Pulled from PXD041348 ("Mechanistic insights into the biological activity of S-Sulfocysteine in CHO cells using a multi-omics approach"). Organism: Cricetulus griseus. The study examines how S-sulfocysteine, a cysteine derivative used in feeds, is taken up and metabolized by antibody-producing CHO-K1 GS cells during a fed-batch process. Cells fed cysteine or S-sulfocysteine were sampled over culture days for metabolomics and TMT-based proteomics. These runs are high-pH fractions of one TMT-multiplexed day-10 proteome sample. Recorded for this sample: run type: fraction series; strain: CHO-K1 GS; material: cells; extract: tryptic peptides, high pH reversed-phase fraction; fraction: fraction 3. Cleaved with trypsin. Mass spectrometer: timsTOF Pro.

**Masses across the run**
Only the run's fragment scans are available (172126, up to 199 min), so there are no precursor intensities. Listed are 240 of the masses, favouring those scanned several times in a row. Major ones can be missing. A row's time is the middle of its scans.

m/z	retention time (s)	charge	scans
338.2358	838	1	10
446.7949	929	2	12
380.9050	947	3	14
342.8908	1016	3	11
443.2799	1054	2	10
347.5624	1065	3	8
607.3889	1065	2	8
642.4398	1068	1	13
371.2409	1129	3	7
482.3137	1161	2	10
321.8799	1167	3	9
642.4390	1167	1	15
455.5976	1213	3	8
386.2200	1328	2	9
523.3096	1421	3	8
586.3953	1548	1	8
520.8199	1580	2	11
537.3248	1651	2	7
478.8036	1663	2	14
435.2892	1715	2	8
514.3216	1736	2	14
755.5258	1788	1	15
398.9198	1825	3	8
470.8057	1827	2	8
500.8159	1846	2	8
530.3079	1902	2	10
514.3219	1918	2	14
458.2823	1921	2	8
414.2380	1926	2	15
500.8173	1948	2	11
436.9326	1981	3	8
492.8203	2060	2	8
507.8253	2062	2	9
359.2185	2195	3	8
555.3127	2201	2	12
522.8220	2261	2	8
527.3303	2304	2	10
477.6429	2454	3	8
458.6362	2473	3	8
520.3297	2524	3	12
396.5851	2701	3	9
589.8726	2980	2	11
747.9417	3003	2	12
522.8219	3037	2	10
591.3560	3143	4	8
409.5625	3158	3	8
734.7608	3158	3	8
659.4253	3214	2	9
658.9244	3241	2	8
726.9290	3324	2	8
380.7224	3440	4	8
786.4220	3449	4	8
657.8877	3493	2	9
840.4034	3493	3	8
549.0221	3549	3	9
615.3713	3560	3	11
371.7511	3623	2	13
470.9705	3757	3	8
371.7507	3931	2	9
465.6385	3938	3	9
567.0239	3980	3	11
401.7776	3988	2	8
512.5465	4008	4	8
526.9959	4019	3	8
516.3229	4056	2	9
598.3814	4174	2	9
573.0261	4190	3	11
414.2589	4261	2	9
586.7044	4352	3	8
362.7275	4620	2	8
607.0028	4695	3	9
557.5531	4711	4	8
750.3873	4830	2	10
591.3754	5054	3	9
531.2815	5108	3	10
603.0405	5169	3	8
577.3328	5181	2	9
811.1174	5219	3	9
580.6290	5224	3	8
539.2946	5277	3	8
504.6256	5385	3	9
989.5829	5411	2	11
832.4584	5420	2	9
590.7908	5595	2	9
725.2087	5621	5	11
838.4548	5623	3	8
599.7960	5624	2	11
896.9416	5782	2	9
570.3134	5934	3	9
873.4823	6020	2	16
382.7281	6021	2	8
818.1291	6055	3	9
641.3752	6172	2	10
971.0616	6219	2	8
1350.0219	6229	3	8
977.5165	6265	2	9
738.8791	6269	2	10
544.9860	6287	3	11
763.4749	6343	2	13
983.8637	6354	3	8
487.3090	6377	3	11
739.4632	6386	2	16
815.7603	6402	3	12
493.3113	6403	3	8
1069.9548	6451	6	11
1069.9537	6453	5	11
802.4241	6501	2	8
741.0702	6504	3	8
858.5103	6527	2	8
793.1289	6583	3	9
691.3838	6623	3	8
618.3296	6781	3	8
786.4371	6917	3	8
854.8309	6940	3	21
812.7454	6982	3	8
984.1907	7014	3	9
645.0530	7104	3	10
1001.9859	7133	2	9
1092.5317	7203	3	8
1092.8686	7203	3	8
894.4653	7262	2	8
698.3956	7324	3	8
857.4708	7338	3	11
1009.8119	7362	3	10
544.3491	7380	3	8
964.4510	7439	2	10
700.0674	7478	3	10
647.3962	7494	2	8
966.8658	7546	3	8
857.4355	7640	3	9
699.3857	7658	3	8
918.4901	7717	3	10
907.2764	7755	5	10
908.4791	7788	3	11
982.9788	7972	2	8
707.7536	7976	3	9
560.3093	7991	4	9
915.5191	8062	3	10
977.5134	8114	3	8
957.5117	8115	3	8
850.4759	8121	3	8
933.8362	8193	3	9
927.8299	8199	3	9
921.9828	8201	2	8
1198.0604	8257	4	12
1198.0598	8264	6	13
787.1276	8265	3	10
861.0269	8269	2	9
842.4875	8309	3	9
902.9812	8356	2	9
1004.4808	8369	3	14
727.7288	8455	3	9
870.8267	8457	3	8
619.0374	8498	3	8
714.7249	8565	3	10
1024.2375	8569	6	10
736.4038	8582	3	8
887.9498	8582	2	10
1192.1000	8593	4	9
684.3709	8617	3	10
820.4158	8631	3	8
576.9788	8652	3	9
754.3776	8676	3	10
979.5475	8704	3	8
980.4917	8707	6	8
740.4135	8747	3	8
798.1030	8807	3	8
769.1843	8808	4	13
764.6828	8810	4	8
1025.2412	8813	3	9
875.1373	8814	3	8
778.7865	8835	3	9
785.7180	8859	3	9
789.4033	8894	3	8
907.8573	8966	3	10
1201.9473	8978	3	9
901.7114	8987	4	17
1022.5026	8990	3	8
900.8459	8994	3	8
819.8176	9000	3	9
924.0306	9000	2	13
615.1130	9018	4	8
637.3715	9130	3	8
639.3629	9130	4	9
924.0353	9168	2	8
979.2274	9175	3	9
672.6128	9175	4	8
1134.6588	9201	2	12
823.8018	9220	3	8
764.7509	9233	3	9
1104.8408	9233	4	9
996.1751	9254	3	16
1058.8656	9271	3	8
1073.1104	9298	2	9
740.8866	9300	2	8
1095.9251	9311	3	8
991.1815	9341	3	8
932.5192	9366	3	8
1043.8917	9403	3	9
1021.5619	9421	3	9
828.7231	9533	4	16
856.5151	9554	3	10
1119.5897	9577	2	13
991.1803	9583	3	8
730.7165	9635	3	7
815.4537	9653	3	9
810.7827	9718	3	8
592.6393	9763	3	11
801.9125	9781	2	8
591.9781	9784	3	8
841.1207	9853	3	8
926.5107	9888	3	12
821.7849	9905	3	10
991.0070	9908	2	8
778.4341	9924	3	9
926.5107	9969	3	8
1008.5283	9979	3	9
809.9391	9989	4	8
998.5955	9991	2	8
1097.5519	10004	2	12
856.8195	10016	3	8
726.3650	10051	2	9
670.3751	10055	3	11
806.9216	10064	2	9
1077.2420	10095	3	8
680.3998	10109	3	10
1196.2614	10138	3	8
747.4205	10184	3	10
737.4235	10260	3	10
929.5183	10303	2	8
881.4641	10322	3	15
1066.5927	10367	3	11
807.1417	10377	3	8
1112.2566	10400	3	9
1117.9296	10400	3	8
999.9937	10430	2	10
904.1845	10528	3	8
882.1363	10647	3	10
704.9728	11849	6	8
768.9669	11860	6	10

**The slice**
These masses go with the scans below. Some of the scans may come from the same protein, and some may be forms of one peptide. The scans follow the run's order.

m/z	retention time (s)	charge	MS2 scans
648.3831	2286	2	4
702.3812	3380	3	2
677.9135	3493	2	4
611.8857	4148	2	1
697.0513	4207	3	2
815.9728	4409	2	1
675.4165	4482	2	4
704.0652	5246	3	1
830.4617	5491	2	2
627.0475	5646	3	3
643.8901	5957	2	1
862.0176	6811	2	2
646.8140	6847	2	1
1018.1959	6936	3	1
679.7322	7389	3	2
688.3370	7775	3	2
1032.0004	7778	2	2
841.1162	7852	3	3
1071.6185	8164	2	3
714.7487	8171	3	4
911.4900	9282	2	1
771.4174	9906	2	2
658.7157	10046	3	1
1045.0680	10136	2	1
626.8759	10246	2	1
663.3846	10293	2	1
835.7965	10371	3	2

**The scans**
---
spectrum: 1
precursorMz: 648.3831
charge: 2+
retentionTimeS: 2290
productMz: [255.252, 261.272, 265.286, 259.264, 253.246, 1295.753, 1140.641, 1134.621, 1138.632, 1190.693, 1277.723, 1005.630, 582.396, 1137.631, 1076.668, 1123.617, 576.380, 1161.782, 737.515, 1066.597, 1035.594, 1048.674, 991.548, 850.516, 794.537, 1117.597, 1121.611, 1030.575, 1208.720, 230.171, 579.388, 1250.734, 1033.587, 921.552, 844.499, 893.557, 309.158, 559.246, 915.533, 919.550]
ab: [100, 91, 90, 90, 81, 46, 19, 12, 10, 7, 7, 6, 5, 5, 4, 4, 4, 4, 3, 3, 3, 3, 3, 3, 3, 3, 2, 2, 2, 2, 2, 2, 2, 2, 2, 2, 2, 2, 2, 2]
Peak labels: y6 at 559.246; b1 +[TMTpro]-K[TMTpro] at 737.515; b2 +G at 794.537; b4 +PN at 1005.630; b5 +A at 1076.668; a5 at 1048.674; p at 1295.753
Candidate sequences: {"[TMTpro]-K[TMTpro]GPNANS": 0.90}
From: Small ribosomal subunit protein eS30 (FAU, P62860)

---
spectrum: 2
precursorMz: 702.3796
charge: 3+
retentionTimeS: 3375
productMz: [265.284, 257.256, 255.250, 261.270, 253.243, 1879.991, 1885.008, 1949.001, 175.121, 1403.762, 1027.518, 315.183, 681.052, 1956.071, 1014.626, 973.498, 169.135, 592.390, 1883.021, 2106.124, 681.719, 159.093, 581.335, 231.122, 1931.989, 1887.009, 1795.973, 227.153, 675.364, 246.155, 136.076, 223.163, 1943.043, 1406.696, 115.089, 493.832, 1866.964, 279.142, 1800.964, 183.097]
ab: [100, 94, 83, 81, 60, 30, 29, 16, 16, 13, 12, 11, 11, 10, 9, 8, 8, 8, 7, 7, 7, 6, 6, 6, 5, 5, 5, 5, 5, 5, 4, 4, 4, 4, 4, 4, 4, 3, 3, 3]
Peak labels: y1 +R at 175.121; y2 +A at 246.155; b3 +[TMTpro]-NYK[TMTpro] at 1014.626; y10-CH4SO at 1027.518; b11-CH4SO at 1795.973; p-CH4SO^3 at 681.052; Imm-Y at 136.076
Candidate sequences: {"[TMTpro]-NYK[TMTpro]PVM[Oxidation]QTTGDAR": 0.90}
From: Neutral cholesterol ester hydrolase 1 (Nceh1, G3H6H1)

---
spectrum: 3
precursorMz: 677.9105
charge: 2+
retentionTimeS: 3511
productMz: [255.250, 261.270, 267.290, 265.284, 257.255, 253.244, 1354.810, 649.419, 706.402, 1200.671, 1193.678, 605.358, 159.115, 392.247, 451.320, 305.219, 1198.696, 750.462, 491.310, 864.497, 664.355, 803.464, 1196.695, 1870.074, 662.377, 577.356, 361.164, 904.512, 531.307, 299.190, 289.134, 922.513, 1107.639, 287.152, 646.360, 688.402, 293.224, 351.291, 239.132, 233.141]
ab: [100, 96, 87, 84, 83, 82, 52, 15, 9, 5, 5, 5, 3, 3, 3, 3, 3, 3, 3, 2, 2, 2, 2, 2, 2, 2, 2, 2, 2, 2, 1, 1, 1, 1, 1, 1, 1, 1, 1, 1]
Peak labels: y1 +K[TMTpro] at 451.320; y3 +PT at 649.419; y4 +T at 750.462; y5 +N at 864.497; b1 +[TMTpro]-S at 392.247; b2 +V at 491.310; b3 +N at 605.358; b4 +T at 706.402; b5 +P at 803.464; b6 +T at 904.512; b4-H2O at 688.402; a3 at 577.356; p at 1354.810
Candidate sequences: {"[TMTpro]-SVNTPTK[TMTpro]": 0.90}
From: UDP-glucose 6-dehydrogenase (LOC100770435, A0A8C2MC28)

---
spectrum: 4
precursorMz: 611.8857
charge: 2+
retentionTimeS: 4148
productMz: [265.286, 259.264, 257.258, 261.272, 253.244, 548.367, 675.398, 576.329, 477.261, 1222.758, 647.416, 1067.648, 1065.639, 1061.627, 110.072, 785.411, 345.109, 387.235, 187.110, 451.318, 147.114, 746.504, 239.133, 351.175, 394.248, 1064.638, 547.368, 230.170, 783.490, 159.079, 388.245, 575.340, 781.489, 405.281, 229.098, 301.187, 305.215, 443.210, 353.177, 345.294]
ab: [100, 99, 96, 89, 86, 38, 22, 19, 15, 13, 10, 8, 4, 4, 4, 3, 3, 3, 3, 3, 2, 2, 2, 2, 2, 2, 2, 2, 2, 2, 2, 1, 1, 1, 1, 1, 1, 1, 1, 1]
Peak labels: none made
Candidate sequences: no confident match

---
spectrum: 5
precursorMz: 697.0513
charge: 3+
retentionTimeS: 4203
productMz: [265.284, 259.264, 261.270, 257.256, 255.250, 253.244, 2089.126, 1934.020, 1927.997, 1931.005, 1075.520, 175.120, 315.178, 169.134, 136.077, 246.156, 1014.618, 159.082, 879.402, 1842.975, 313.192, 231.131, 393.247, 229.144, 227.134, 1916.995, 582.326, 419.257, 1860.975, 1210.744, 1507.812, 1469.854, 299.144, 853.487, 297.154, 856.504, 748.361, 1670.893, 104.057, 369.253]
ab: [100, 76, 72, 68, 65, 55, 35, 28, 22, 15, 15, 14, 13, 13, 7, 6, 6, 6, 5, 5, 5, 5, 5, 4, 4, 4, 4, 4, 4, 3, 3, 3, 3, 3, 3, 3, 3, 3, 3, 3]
Compared with scan 2, the neutral mass is about 15.98 Da lighter. The peaks in common include scan 2's b3, y1 and y2.
Peak labels: y1 +R at 175.120; y2 +A at 246.156; y7 at 748.361; y8 +M at 879.402; y10 +PV at 1075.520; y11 +K[TMTpro] at 1507.812; y12 +Y at 1670.893; b1 +[TMTpro]-N at 419.257; b2 +Y at 582.326; b3 +K[TMTpro] at 1014.618; b5 +PV at 1210.744; b7 +MQ at 1469.854; p at 2089.126; Imm-Y at 136.077
Candidate sequences: {"[TMTpro]-NYK[TMTpro]PVMQTTGDAR": 0.90}
From: Neutral cholesterol ester hydrolase 1 (Nceh1, G3H6H1)

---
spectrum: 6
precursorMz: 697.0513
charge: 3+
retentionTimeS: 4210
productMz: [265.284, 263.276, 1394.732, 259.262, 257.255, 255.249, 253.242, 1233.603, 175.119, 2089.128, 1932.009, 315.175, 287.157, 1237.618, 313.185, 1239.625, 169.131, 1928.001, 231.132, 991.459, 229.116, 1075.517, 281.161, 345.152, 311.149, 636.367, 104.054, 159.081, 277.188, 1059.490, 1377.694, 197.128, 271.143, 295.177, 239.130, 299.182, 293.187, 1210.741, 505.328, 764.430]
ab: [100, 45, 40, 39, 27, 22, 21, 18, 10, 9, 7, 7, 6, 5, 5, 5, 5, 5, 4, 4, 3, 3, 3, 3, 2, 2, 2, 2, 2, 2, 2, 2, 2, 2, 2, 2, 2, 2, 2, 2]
The same precursor as scan 5 and at about the same time. The peaks in common include scan 5's b5, y1 and y10.
Peak labels: y1 +R at 175.119; y10 at 1075.517; b5 at 1210.741; p at 2089.128; Imm-M at 104.054
Candidate sequences: {"[TMTpro]-NYK[TMTpro]PVMQTTGDAR": 0.90}
From: Neutral cholesterol ester hydrolase 1 (Nceh1, G3H6H1)

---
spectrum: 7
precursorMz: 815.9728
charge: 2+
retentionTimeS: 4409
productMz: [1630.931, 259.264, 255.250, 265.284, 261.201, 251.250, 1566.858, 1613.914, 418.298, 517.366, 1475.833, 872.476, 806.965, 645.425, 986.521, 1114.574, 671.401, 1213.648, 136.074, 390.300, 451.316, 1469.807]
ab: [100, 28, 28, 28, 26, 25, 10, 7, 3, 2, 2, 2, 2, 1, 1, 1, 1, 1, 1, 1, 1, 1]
Peak labels: y1 +K[TMTpro] at 451.316; y3 +GY at 671.401; y5 +SN at 872.476; y6 +N at 986.521; y7 +Q at 1114.574; y8 +V at 1213.648; b1 +[TMTpro]-I at 418.298; b2 +V at 517.366; b3 +Q at 645.425; a1 at 390.300; p-H2O^2 at 806.965; p at 1630.931; Imm-Y at 136.074
Candidate sequences: {"[TMTpro]-IVQNSNGYK[TMTpro]": 0.90}
From: UDP-glucose 6-dehydrogenase (LOC100770435, A0A8C2MC28)

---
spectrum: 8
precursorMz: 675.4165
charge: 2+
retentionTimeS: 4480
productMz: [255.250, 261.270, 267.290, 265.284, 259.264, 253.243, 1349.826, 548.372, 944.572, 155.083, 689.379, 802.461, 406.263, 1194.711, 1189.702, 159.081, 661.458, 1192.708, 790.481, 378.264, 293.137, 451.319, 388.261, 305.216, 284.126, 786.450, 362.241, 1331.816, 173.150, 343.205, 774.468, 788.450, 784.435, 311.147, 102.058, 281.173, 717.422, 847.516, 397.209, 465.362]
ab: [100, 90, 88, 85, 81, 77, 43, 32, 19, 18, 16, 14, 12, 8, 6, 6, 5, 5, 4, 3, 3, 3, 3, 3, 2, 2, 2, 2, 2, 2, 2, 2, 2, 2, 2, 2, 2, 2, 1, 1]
Peak labels: y1 +K[TMTpro] at 451.319; y2 +P at 548.372; y3 +I at 661.458; y5 +GE at 847.516; y6 +P at 944.572; b1 +[TMTpro]-T at 406.263; b4 +PGE at 689.379; b5 +I at 802.461; a1 at 378.264; a5 at 774.468; p at 1349.826; intact tag at 305.216
Candidate sequences: {"[TMTpro]-TPGEIPK[TMTpro]": 0.75}
From: UDP-glucose 6-dehydrogenase (LOC100770435, A0A8C2MC28), if the peptide is right

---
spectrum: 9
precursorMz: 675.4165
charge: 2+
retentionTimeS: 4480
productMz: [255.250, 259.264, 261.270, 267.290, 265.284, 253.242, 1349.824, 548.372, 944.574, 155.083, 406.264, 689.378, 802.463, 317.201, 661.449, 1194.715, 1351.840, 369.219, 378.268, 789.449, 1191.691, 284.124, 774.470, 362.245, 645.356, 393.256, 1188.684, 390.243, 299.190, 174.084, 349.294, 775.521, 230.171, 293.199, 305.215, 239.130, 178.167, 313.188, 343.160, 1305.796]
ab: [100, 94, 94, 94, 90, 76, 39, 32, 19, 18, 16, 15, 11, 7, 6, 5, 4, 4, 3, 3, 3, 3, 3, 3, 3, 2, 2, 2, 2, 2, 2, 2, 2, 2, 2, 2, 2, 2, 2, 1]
Peak labels: none made
Candidate sequences: no confident match

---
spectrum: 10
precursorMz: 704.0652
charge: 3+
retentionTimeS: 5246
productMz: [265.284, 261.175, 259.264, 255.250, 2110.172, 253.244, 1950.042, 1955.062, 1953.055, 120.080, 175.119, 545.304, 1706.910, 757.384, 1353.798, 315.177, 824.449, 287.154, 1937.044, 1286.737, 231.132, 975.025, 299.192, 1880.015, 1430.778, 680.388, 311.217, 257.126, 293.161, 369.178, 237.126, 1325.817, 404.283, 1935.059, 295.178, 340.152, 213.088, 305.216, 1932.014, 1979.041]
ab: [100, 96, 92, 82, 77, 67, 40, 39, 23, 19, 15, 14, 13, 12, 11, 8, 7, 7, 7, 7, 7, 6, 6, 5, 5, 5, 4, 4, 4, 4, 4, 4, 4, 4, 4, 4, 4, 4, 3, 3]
Peak labels: y1 +R at 175.119; y4 +EQL at 545.304; y6 +PD at 757.384; y8 +PK[TMTpro] at 1286.737; y10 +GS at 1430.778; y12 +FE at 1706.910; b1 +[TMTpro]-V at 404.283; b3 +FE at 680.388; b5 +GS at 824.449; b7 +PK[TMTpro] at 1353.798; p at 2110.172; Imm-F at 120.080; intact tag at 305.216
Candidate sequences: {"[TMTpro]-VFEGSPK[TMTpro]PDEQLR": 0.90}
From: Neutral cholesterol ester hydrolase 1 (Nceh1, G3H6H1)

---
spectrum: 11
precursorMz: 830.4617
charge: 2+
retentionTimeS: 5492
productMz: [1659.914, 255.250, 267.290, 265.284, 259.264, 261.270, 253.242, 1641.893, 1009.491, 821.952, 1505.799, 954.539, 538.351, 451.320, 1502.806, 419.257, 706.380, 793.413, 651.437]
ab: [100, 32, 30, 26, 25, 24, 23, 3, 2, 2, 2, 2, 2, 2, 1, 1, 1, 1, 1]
Peak labels: y1 +K[TMTpro] at 451.320; y2 +S at 538.351; y3 +L at 651.437; y6 +SSE at 954.539; b1 +[TMTpro]-N at 419.257; b3 +TW at 706.380; b4 +S at 793.413; b6 +SE at 1009.491; p-NH3^2 at 821.952; p at 1659.914
Candidate sequences: {"[TMTpro]-NTWSSELSK[TMTpro]": 0.90}
From: UDP-glucose 6-dehydrogenase (LOC100770435, A0A8C2MC28)

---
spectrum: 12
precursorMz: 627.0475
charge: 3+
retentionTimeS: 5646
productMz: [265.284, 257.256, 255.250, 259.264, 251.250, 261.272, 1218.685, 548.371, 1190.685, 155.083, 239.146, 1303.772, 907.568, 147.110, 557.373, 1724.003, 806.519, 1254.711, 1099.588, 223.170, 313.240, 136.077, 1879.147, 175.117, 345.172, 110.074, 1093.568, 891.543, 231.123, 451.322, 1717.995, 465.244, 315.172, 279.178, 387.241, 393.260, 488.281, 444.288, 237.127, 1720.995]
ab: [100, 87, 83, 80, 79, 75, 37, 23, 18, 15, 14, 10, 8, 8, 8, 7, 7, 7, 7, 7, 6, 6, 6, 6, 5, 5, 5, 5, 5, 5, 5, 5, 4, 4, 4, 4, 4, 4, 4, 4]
Peak labels: y1 +K[TMTpro] at 451.322; y2 +P at 548.371; b8 at 1218.685; y4-NH3^2 at 387.241; y8-H2O at 1190.685; b2-NH3 at 557.373; Imm-Y at 136.077
Candidate sequences: {"[TMTpro]-RIPYTPGEIPK[TMTpro]": 0.90}
From: UDP-glucose 6-dehydrogenase (LOC100770435, A0A8C2MC28)

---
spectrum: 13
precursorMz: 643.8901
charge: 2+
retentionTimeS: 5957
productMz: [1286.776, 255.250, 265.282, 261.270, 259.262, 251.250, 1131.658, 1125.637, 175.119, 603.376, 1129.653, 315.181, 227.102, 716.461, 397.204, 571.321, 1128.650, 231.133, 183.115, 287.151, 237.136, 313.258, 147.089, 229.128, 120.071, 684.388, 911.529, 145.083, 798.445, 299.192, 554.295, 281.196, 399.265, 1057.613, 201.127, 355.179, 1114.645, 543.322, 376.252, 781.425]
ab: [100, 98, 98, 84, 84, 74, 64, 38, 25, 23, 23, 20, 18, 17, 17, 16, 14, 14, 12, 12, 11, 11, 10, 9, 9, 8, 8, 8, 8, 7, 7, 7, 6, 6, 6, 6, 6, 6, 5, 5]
Peak labels: y1 +R at 175.119; y5 at 571.321; y7 +NL at 798.445; y8 +L at 911.529; b1 +[TMTpro]-A at 376.252; b3 +LN at 603.376; b4 +L at 716.461; y2-NH3 at 229.128; y5-NH3 at 554.295; y7-NH3 at 781.425; p at 1286.776
Candidate sequences: {"[TMTpro]-ALNLPEVAR": 0.85}
From: UDP-glucose 6-dehydrogenase (LOC100770435, A0A8C2MC28)

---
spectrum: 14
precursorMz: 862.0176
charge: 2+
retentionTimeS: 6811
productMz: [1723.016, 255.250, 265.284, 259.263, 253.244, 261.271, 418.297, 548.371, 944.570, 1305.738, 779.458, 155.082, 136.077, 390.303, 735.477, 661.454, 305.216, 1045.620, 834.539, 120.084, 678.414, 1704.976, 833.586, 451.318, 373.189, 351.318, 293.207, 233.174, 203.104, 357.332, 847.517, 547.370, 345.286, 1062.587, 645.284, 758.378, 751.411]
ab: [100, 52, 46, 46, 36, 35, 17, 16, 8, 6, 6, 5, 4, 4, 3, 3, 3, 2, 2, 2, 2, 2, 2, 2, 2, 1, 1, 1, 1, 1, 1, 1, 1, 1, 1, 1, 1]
Peak labels: y1 +K[TMTpro] at 451.318; y2 +P at 548.371; y3 +I at 661.454; y5 +GE at 847.517; y6 +P at 944.570; y7 +T at 1045.620; y9 +PY at 1305.738; b1 +[TMTpro]-I at 418.297; b3 +PY at 678.414; b4 +T at 779.458; a1 at 390.303; p at 1723.016; Imm-Y at 136.077; intact tag at 305.216
Candidate sequences: {"[TMTpro]-IPYTPGEIPK[TMTpro]": 0.99}
From: UDP-glucose 6-dehydrogenase (LOC100770435, A0A8C2MC28)

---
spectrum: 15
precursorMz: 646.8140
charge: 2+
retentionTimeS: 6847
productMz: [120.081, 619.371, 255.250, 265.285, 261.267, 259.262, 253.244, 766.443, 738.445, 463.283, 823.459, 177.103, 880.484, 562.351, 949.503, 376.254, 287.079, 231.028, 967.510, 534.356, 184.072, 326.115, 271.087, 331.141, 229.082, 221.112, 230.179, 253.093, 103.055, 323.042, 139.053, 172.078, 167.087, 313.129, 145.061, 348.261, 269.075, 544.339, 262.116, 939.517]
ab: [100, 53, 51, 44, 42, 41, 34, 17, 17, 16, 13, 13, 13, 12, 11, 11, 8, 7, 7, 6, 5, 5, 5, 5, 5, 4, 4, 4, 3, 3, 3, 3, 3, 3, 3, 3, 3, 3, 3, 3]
Peak labels: y2 +C[Carbamidomethyl]F at 326.115; b1 +[TMTpro]-A at 376.254; b2 +S at 463.283; b3 +V at 562.351; b4 +G at 619.371; b5 +F at 766.443; b6 +G at 823.459; b7 +G at 880.484; b8 +S at 967.510; b3-H2O at 544.339; b8-H2O at 949.503; a1 at 348.261; a3 at 534.356; a5 at 738.445; a8 at 939.517; internal GS at 145.061; internal GFG at 262.116; Imm-F at 120.081
Candidate sequences: {"[TMTpro]-ASVGFGGSC[Carbamidomethyl]F": 0.99}
From: UDP-glucose 6-dehydrogenase (LOC100770435, A0A8C2MC28)

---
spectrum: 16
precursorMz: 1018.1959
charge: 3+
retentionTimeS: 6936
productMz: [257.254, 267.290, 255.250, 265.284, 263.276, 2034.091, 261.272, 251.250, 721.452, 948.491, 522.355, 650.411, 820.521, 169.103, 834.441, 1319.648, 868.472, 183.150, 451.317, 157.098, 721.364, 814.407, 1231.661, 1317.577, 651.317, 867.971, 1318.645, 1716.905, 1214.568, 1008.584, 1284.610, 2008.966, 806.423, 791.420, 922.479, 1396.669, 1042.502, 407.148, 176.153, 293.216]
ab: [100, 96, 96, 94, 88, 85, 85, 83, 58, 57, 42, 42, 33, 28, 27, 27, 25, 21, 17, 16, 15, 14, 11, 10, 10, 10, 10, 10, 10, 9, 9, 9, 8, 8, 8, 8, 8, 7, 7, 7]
Peak labels: y1 +K[TMTpro] at 451.317; y2 +A at 522.355; y3 +Q at 650.411; y4 +A at 721.452; y5 +V at 820.521; y7 +GM at 1008.584; y14^2 at 867.971; b3 +[TMTpro]-QC[Carbamidomethyl]Q at 721.364; b4 +I at 834.441; b5 +N at 948.491; b9 at 1318.645; y14-H2O at 1716.905; b8-NH3 at 1214.568
Candidate sequences: {"[TMTpro]-QC[Carbamidomethyl]QINPADSPLVNTDSGMVAQAK[TMTpro]": 0.90}
From: G protein-coupled receptor associated sorting protein 1 (Gprasp1, A0A061HZ73)

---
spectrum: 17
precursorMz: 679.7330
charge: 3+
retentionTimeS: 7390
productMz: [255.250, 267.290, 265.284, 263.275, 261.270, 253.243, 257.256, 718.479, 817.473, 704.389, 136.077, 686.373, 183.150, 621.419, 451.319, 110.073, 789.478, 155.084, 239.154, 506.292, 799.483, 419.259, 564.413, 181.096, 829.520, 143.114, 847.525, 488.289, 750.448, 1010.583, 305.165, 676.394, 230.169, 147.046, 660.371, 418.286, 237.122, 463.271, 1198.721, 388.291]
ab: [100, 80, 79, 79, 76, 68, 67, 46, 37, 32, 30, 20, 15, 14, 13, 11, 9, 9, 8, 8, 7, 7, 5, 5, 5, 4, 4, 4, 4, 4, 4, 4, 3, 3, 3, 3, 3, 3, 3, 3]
Peak labels: y1 +K[TMTpro] at 451.319; y2 +L at 564.413; y3 +G at 621.419; y4 +P at 718.479; y5 +E at 847.525; y6 +Y at 1010.583; b1 +[TMTpro]-N at 419.259; b2 +S at 506.292; b4 +PT at 704.389; b5 +L at 817.473; y5-H2O at 829.520; b4-H2O at 686.373; a4 at 676.394; a5 at 789.478; Imm-Y at 136.077
Candidate sequences: {"[TMTpro]-NSPTLPIYEPGLK[TMTpro]": 0.99}
From: UDP-glucose 6-dehydrogenase (LOC100770435, A0A8C2MC28)

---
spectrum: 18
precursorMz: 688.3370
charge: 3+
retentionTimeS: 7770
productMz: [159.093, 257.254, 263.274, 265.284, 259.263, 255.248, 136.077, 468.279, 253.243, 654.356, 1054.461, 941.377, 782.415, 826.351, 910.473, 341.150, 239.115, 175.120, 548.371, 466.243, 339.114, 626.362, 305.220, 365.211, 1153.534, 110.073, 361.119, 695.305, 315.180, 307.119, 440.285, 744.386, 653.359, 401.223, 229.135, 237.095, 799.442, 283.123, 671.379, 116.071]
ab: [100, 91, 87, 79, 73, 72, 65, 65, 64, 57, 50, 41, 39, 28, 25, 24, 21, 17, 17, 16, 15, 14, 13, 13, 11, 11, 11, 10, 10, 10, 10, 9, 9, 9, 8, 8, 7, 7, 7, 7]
Peak labels: y1 +R at 175.120; y3 +YQ at 466.243; y5 +ND at 695.305; y6 +M at 826.351; y7 +D at 941.377; y8 +I at 1054.461; y9 +V at 1153.534; b1 +[TMTpro]-Y at 468.279; b2 +W at 654.356; b3 +Q at 782.415; b4 +Q at 910.473; a1 at 440.285; a2 at 626.362; internal DMN at 361.119; Imm-Y at 136.077; Imm-W at 159.093
Candidate sequences: {"[TMTpro]-YWQQVIDMNDYQR": 0.99}
From: UDP-glucose 6-dehydrogenase (LOC100770435, A0A8C2MC28)

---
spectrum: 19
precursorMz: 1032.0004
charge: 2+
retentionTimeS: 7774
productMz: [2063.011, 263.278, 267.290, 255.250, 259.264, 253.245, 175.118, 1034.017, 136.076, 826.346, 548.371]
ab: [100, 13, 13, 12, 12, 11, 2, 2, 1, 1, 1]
Peak labels: y1 +R at 175.118; y6 at 826.346; Imm-Y at 136.076
Candidate sequences: {"[TMTpro]-YWQQVIDMNDYQR": 0.60}
From: UDP-glucose 6-dehydrogenase (LOC100770435, A0A8C2MC28), if the peptide is right

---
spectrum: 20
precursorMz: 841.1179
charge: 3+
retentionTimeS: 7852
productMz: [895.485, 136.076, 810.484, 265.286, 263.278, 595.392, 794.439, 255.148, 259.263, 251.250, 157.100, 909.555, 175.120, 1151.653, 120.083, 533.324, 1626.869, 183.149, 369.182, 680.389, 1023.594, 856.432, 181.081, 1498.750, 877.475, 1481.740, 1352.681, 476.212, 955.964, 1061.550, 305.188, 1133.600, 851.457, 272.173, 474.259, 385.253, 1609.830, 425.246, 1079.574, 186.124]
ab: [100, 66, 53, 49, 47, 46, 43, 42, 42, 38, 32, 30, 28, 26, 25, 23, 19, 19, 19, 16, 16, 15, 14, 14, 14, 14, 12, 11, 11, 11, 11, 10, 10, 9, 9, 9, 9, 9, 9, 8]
Peak labels: y1 +R at 175.120; y2 +P at 272.173; y3 +L at 385.253; y5 +PI at 595.392; y7 +NT at 810.484; y8 +V at 909.555; y9 +N at 1023.594; y10 +Q at 1151.653; y14 at 1626.869; b2 +[TMTpro]-LD at 533.324; b3 +F at 680.389; b4 +N at 794.439; b5 +T at 895.485; b7 +PS at 1079.574; b10 +YQQ at 1498.750; y2-NH3 at 255.148; y14-NH3 at 1609.830; b5-H2O at 877.475; b7-H2O at 1061.550; b9-H2O at 1352.681; b10-NH3 at 1481.740; internal PSYQ at 476.212; Imm-F at 120.083; Imm-Y at 136.076
Candidate sequences: {"[TMTpro]-LDFNTPSYQQNVNTPILPR": 0.99}
From: Neutral cholesterol ester hydrolase 1 (Nceh1, G3H6H1)

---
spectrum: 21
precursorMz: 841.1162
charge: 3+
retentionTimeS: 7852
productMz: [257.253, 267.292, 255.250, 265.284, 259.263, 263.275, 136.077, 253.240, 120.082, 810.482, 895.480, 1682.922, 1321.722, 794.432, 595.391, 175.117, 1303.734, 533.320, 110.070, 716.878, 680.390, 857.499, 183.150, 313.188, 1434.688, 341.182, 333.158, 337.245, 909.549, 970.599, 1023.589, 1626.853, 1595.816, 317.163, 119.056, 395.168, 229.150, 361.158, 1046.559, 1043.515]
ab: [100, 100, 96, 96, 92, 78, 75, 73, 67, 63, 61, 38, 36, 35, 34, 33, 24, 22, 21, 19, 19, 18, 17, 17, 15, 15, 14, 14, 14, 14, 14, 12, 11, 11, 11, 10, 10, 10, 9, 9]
Same precursor as scan 20 and at about the same time. Shared peaks include that scan's b4, b5, y1, y5, y7, y8, y9 and y14.
Peak labels: y1 +R at 175.117; y5 at 595.391; y7 +NT at 810.482; y8 +V at 909.549; y9 +N at 1023.589; y14 at 1626.853; b2 +[TMTpro]-LD at 533.320; b3 +F at 680.390; b4 +N at 794.432; b5 +T at 895.480; y18-H2O^2 at 1043.515; Imm-F at 120.082; Imm-Y at 136.077
Candidate sequences: {"[TMTpro]-LDFNTPSYQQNVNTPILPR": 0.99}
From: Neutral cholesterol ester hydrolase 1 (Nceh1, G3H6H1)

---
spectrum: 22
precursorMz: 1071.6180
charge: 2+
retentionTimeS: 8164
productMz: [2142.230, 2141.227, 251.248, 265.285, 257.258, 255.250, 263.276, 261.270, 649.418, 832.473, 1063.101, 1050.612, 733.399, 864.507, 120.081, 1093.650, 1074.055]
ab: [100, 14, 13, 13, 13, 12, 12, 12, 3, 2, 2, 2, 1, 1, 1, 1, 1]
Peak labels: y3 +PTK[TMTpro] at 649.418; y5 +NT at 864.507; y7 +SV at 1050.612; b4 at 733.399; b5 +V at 832.473; p-NH3^2 at 1063.101; p at 2142.230; Imm-F at 120.081
Candidate sequences: {"[TMTpro]-EADLVFISVNTPTK[TMTpro]": 0.90}
From: UDP-glucose 6-dehydrogenase (LOC100770435, A0A8C2MC28)

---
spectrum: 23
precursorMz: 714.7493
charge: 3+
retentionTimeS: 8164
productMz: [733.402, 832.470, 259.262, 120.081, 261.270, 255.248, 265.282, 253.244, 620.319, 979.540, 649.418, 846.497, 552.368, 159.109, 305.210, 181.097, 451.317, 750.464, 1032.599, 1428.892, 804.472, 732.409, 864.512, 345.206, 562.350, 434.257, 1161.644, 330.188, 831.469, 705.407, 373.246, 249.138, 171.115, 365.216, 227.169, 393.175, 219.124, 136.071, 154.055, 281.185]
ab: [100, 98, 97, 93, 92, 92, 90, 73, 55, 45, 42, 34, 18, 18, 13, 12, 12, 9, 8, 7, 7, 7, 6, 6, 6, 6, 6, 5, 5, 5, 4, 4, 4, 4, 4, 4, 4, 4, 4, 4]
Same neutral mass as scan 22, at another charge and at about the same time. The peaks in common include that scan's b4, b5, y3 and y5.
Peak labels: y1 +K[TMTpro] at 451.317; y2 +T at 552.368; y3 +P at 649.418; y4 +T at 750.464; y5 +N at 864.512; b1 +[TMTpro]-E at 434.257; b3 +AD at 620.319; b4 +L at 733.402; b5 +V at 832.470; b6 +F at 979.540; y5-H2O at 846.497; y7-H2O at 1032.599; b8-H2O at 1161.644; a4 at 705.407; a5 at 804.472; Imm-F at 120.081
Candidate sequences: {"[TMTpro]-EADLVFISVNTPTK[TMTpro]": 0.99}
From: UDP-glucose 6-dehydrogenase (LOC100770435, A0A8C2MC28)

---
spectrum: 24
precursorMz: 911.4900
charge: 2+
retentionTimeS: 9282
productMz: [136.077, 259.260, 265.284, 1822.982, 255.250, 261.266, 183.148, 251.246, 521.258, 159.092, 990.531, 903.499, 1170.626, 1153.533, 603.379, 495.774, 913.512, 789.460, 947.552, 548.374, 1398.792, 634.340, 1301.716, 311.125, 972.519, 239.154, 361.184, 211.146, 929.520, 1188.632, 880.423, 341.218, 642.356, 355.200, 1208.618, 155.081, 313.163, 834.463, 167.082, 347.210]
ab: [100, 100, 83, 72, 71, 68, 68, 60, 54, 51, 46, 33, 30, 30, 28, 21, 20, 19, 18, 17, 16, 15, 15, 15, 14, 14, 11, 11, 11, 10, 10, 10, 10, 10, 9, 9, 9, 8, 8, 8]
Peak labels: y2 +YE at 311.125; y4 +PI at 521.258; y5 +L at 634.340; b3 +[TMTpro]-INA at 603.379; b4 +W at 789.460; b5 +N at 903.499; b6 +S at 990.531; b8 +PT at 1188.632; b9 +L at 1301.716; b10 +P at 1398.792; b6-H2O at 972.519; b8-H2O at 1170.626; Imm-Y at 136.077; Imm-W at 159.092
Candidate sequences: {"[TMTpro]-INAWNSPTLPIYE": 0.99}
From: UDP-glucose 6-dehydrogenase (LOC100770435, A0A8C2MC28)

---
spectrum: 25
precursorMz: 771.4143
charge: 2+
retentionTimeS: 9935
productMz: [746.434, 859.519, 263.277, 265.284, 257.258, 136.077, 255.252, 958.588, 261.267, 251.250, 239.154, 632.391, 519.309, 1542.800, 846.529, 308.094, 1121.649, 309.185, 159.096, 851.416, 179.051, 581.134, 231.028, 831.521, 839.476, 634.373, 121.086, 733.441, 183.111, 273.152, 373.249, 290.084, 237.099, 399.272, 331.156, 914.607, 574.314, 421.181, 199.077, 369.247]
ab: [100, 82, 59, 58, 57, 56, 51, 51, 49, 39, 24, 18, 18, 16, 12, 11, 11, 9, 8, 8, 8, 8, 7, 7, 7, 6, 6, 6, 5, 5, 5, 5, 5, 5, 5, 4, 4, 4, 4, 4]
Peak labels: y2 +C[Carbamidomethyl]E at 308.094; b2 +[TMTpro]-DV at 519.309; b3 +L at 632.391; b4 +N at 746.434; b5 +L at 859.519; b6 +V at 958.588; b7 +Y at 1121.649; y2-H2O at 290.084; a5 at 831.521; Imm-Y at 136.077
Candidate sequences: {"[TMTpro]-DVLNLVYLC[Carbamidomethyl]E": 0.99}
From: UDP-glucose 6-dehydrogenase (LOC100770435, A0A8C2MC28)

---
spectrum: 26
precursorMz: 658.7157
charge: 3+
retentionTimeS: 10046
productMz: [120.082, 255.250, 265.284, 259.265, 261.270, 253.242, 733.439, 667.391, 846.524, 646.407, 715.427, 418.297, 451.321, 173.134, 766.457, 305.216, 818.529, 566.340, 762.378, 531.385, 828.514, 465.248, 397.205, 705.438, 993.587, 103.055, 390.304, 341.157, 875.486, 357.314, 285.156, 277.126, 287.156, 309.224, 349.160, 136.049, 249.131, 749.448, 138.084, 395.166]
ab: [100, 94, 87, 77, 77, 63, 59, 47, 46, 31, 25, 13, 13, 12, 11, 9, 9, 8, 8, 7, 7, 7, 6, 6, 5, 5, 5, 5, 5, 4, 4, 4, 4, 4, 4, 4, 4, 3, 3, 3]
Peak labels: y1 +K[TMTpro] at 451.321; y2 +D at 566.340; y3 +T at 667.391; y4 +V at 766.457; b1 +[TMTpro]-I at 418.297; b2 +I at 531.385; b3 +D at 646.407; b4 +S at 733.439; b5 +L at 846.524; b6 +F at 993.587; b4-H2O at 715.427; b5-H2O at 828.514; a1 at 390.304; a5 at 818.529; Imm-F at 120.082; intact tag at 305.216
Candidate sequences: {"[TMTpro]-IIDSLFNTVTDK[TMTpro]": 0.99}
From: UDP-glucose 6-dehydrogenase (LOC100770435, A0A8C2MC28)

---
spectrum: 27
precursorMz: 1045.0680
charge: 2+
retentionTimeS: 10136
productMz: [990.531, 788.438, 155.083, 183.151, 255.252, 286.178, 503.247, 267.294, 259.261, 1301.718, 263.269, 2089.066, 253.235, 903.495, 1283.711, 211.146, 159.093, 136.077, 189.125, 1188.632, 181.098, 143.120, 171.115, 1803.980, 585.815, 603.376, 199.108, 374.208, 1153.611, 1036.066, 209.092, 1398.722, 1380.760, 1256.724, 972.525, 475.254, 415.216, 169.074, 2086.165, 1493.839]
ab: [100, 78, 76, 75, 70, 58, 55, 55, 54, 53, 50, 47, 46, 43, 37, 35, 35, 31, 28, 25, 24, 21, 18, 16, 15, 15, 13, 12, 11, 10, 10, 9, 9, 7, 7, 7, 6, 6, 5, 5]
Compared with scan 24, the neutral mass is about 267.16 Da heavier. The peaks in common include scan 24's b3, b5, b6, b8 and b9.
Peak labels: y2 +GL at 189.125; y3 +P at 286.178; y4 +E at 415.216; b3 +[TMTpro]-INA at 603.376; b5 +WN at 903.495; b6 +S at 990.531; b8 +PT at 1188.632; b9 +L at 1301.718; b13 at 1803.980; b6-H2O at 972.525; b9-H2O at 1283.711; b10-H2O at 1380.760; b11-H2O at 1493.839; p-H2O^2 at 1036.066; internal PIY at 374.208; internal PIYE at 503.247; Imm-Y at 136.077; Imm-W at 159.093
Candidate sequences: {"[TMTpro]-INAWNSPTLPIYEPGL": 0.99}
From: UDP-glucose 6-dehydrogenase (LOC100770435, A0A8C2MC28)

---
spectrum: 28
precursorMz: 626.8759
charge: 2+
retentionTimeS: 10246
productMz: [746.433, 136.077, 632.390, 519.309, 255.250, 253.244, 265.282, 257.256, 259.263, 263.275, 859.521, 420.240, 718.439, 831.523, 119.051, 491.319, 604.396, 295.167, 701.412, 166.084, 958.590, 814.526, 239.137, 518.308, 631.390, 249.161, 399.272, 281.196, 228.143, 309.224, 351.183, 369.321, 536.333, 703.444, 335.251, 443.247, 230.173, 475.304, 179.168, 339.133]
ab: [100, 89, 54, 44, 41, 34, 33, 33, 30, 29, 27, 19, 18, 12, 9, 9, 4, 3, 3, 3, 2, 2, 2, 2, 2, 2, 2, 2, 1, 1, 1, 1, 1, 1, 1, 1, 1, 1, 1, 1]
Relative to scan 25, this peptide measures about 289.08 Da lighter. The peaks in common include scan 25's b2, b3, b4, b5 and b6.
Peak labels: y2 +YL at 295.167; b1 +[TMTpro]-D at 420.240; b2 +V at 519.309; b3 +L at 632.390; b4 +N at 746.433; b5 +L at 859.521; b6 +V at 958.590; a2 at 491.319; a3 at 604.396; a4 at 718.439; a5 at 831.523; Imm-Y at 136.077
Candidate sequences: {"[TMTpro]-DVLNLVYL": 0.95}
From: UDP-glucose 6-dehydrogenase (LOC100770435, A0A8C2MC28)

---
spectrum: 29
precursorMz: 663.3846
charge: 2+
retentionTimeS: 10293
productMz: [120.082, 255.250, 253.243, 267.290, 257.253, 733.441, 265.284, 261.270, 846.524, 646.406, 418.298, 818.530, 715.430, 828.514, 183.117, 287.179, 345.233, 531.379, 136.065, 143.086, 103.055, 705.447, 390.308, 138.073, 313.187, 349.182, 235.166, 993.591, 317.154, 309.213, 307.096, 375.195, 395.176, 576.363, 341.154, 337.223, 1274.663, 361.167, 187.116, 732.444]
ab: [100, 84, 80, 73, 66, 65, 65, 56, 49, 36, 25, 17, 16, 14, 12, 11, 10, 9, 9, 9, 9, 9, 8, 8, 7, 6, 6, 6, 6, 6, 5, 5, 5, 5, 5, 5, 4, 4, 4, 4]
Against scan 26, this peptide measures about 648.37 Da lighter. Recurring here: that scan's b1, b2, b3, b4, b5 and b6.
Peak labels: b1 +[TMTpro]-I at 418.298; b2 +I at 531.379; b3 +D at 646.406; b4 +S at 733.441; b5 +L at 846.524; b6 +F at 993.591; b4-H2O at 715.430; b5-H2O at 828.514; a4 at 705.447; a5 at 818.530; Imm-F at 120.082
Candidate sequences: {"[TMTpro]-IIDSLFNTV": 0.99}
From: UDP-glucose 6-dehydrogenase (LOC100770435, A0A8C2MC28)

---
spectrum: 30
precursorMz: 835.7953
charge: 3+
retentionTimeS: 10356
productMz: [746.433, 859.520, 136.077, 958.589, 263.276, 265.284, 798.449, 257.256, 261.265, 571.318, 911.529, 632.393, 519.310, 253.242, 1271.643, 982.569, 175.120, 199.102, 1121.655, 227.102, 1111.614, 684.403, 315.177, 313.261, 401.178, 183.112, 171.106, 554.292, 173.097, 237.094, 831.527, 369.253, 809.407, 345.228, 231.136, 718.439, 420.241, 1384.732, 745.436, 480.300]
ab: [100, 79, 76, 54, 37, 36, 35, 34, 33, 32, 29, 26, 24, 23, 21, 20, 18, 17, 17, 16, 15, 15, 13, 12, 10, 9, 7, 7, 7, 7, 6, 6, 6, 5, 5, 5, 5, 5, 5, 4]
Against scan 25, the neutral mass is about 963.55 Da heavier. The peaks in common include scan 25's b2, b3, b4, b5, b6 and b7. Moved by the same mass: that scan's y2 to 1271.643 (y11 here).
Peak labels: y1 +R at 175.120; y3 +VA at 345.228; y5 +PE at 571.318; y6 +L at 684.403; y7 +N at 798.449; y8 +L at 911.529; y9 +A at 982.569; y10 +E at 1111.614; y11 +C[Carbamidomethyl] at 1271.643; y12 +L at 1384.732; b1 +[TMTpro]-D at 420.241; b2 +V at 519.310; b3 +L at 632.393; b4 +N at 746.433; b5 +L at 859.520; b6 +V at 958.589; b7 +Y at 1121.655; y5-NH3 at 554.292; a4 at 718.439; a5 at 831.527; internal PE at 227.102; Imm-Y at 136.077
Candidate sequences: {"[TMTpro]-DVLNLVYLC[Carbamidomethyl]EALNLPEVAR": 0.99}
From: UDP-glucose 6-dehydrogenase (LOC100770435, A0A8C2MC28)

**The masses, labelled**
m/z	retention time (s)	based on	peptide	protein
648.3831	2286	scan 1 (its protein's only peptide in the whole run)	[TMTpro]-K[TMTpro]GPNANS	FAU (rests on one peptide)
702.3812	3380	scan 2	[TMTpro]-NYK[TMTpro]PVM[Oxidation]QTTGDAR	Nceh1
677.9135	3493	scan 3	[TMTpro]-SVNTPTK[TMTpro]	UDP-glucose 6-dehydrogenase (A0A8C2MC28)
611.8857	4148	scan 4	unlabelled	-
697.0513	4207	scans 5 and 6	[TMTpro]-NYK[TMTpro]PVMQTTGDAR	Nceh1
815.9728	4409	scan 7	[TMTpro]-IVQNSNGYK[TMTpro]	UDP-glucose 6-dehydrogenase (A0A8C2MC28)
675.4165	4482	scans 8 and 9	[TMTpro]-TPGEIPK[TMTpro] (uncertain)	UDP-glucose 6-dehydrogenase (A0A8C2MC28), if the peptide is right
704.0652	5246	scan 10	[TMTpro]-VFEGSPK[TMTpro]PDEQLR	Nceh1
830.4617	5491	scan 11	[TMTpro]-NTWSSELSK[TMTpro]	UDP-glucose 6-dehydrogenase (A0A8C2MC28)
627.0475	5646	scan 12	[TMTpro]-RIPYTPGEIPK[TMTpro]	UDP-glucose 6-dehydrogenase (A0A8C2MC28)
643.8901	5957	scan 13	[TMTpro]-ALNLPEVAR	UDP-glucose 6-dehydrogenase (A0A8C2MC28)
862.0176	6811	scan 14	[TMTpro]-IPYTPGEIPK[TMTpro]	UDP-glucose 6-dehydrogenase (A0A8C2MC28)
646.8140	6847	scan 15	[TMTpro]-ASVGFGGSC[Carbamidomethyl]F	UDP-glucose 6-dehydrogenase (A0A8C2MC28)
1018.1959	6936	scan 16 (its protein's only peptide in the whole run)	[TMTpro]-QC[Carbamidomethyl]QINPADSPLVNTDSGMVAQAK[TMTpro]	Gprasp1 (rests on one peptide)
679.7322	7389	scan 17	[TMTpro]-NSPTLPIYEPGLK[TMTpro]	UDP-glucose 6-dehydrogenase (A0A8C2MC28)
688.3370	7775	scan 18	[TMTpro]-YWQQVIDMNDYQR	UDP-glucose 6-dehydrogenase (A0A8C2MC28)
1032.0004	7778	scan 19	[TMTpro]-YWQQVIDMNDYQR (uncertain)	UDP-glucose 6-dehydrogenase (A0A8C2MC28), if the peptide is right
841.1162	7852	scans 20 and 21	[TMTpro]-LDFNTPSYQQNVNTPILPR	Nceh1
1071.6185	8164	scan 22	[TMTpro]-EADLVFISVNTPTK[TMTpro]	UDP-glucose 6-dehydrogenase (A0A8C2MC28)
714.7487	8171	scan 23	[TMTpro]-EADLVFISVNTPTK[TMTpro]	UDP-glucose 6-dehydrogenase (A0A8C2MC28)
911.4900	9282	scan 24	[TMTpro]-INAWNSPTLPIYE	UDP-glucose 6-dehydrogenase (A0A8C2MC28)
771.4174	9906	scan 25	[TMTpro]-DVLNLVYLC[Carbamidomethyl]E	UDP-glucose 6-dehydrogenase (A0A8C2MC28)
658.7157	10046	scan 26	[TMTpro]-IIDSLFNTVTDK[TMTpro]	UDP-glucose 6-dehydrogenase (A0A8C2MC28)
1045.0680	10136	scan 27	[TMTpro]-INAWNSPTLPIYEPGL	UDP-glucose 6-dehydrogenase (A0A8C2MC28)
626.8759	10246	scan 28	[TMTpro]-DVLNLVYL	UDP-glucose 6-dehydrogenase (A0A8C2MC28)
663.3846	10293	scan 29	[TMTpro]-IIDSLFNTV	UDP-glucose 6-dehydrogenase (A0A8C2MC28)
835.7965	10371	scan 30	[TMTpro]-DVLNLVYLC[Carbamidomethyl]EALNLPEVAR	UDP-glucose 6-dehydrogenase (A0A8C2MC28)

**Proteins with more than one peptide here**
- Scans 2, 5, 6, 10, 20 and 21: 3 peptides of Neutral cholesterol ester hydrolase 1 (Nceh1, G3H6H1). These scans cover residues 94-106, 227-245 and 299-311 of its 408 residues.
- Scans 3, 7, 11, 12, 13, 14, 15, 17, 18, 22, 23, 24, 25, 26, 27, 28, 29 and 30: 17 peptides of UDP-glucose 6-dehydrogenase (LOC100770435, A0A8C2MC28). These scans cover residues 42-58, 81-94, 116-124, 212-220, 268-277, 280-311, 318-329 and 470-480 of its 493 residues. Scans 8 and 19 may belong here too.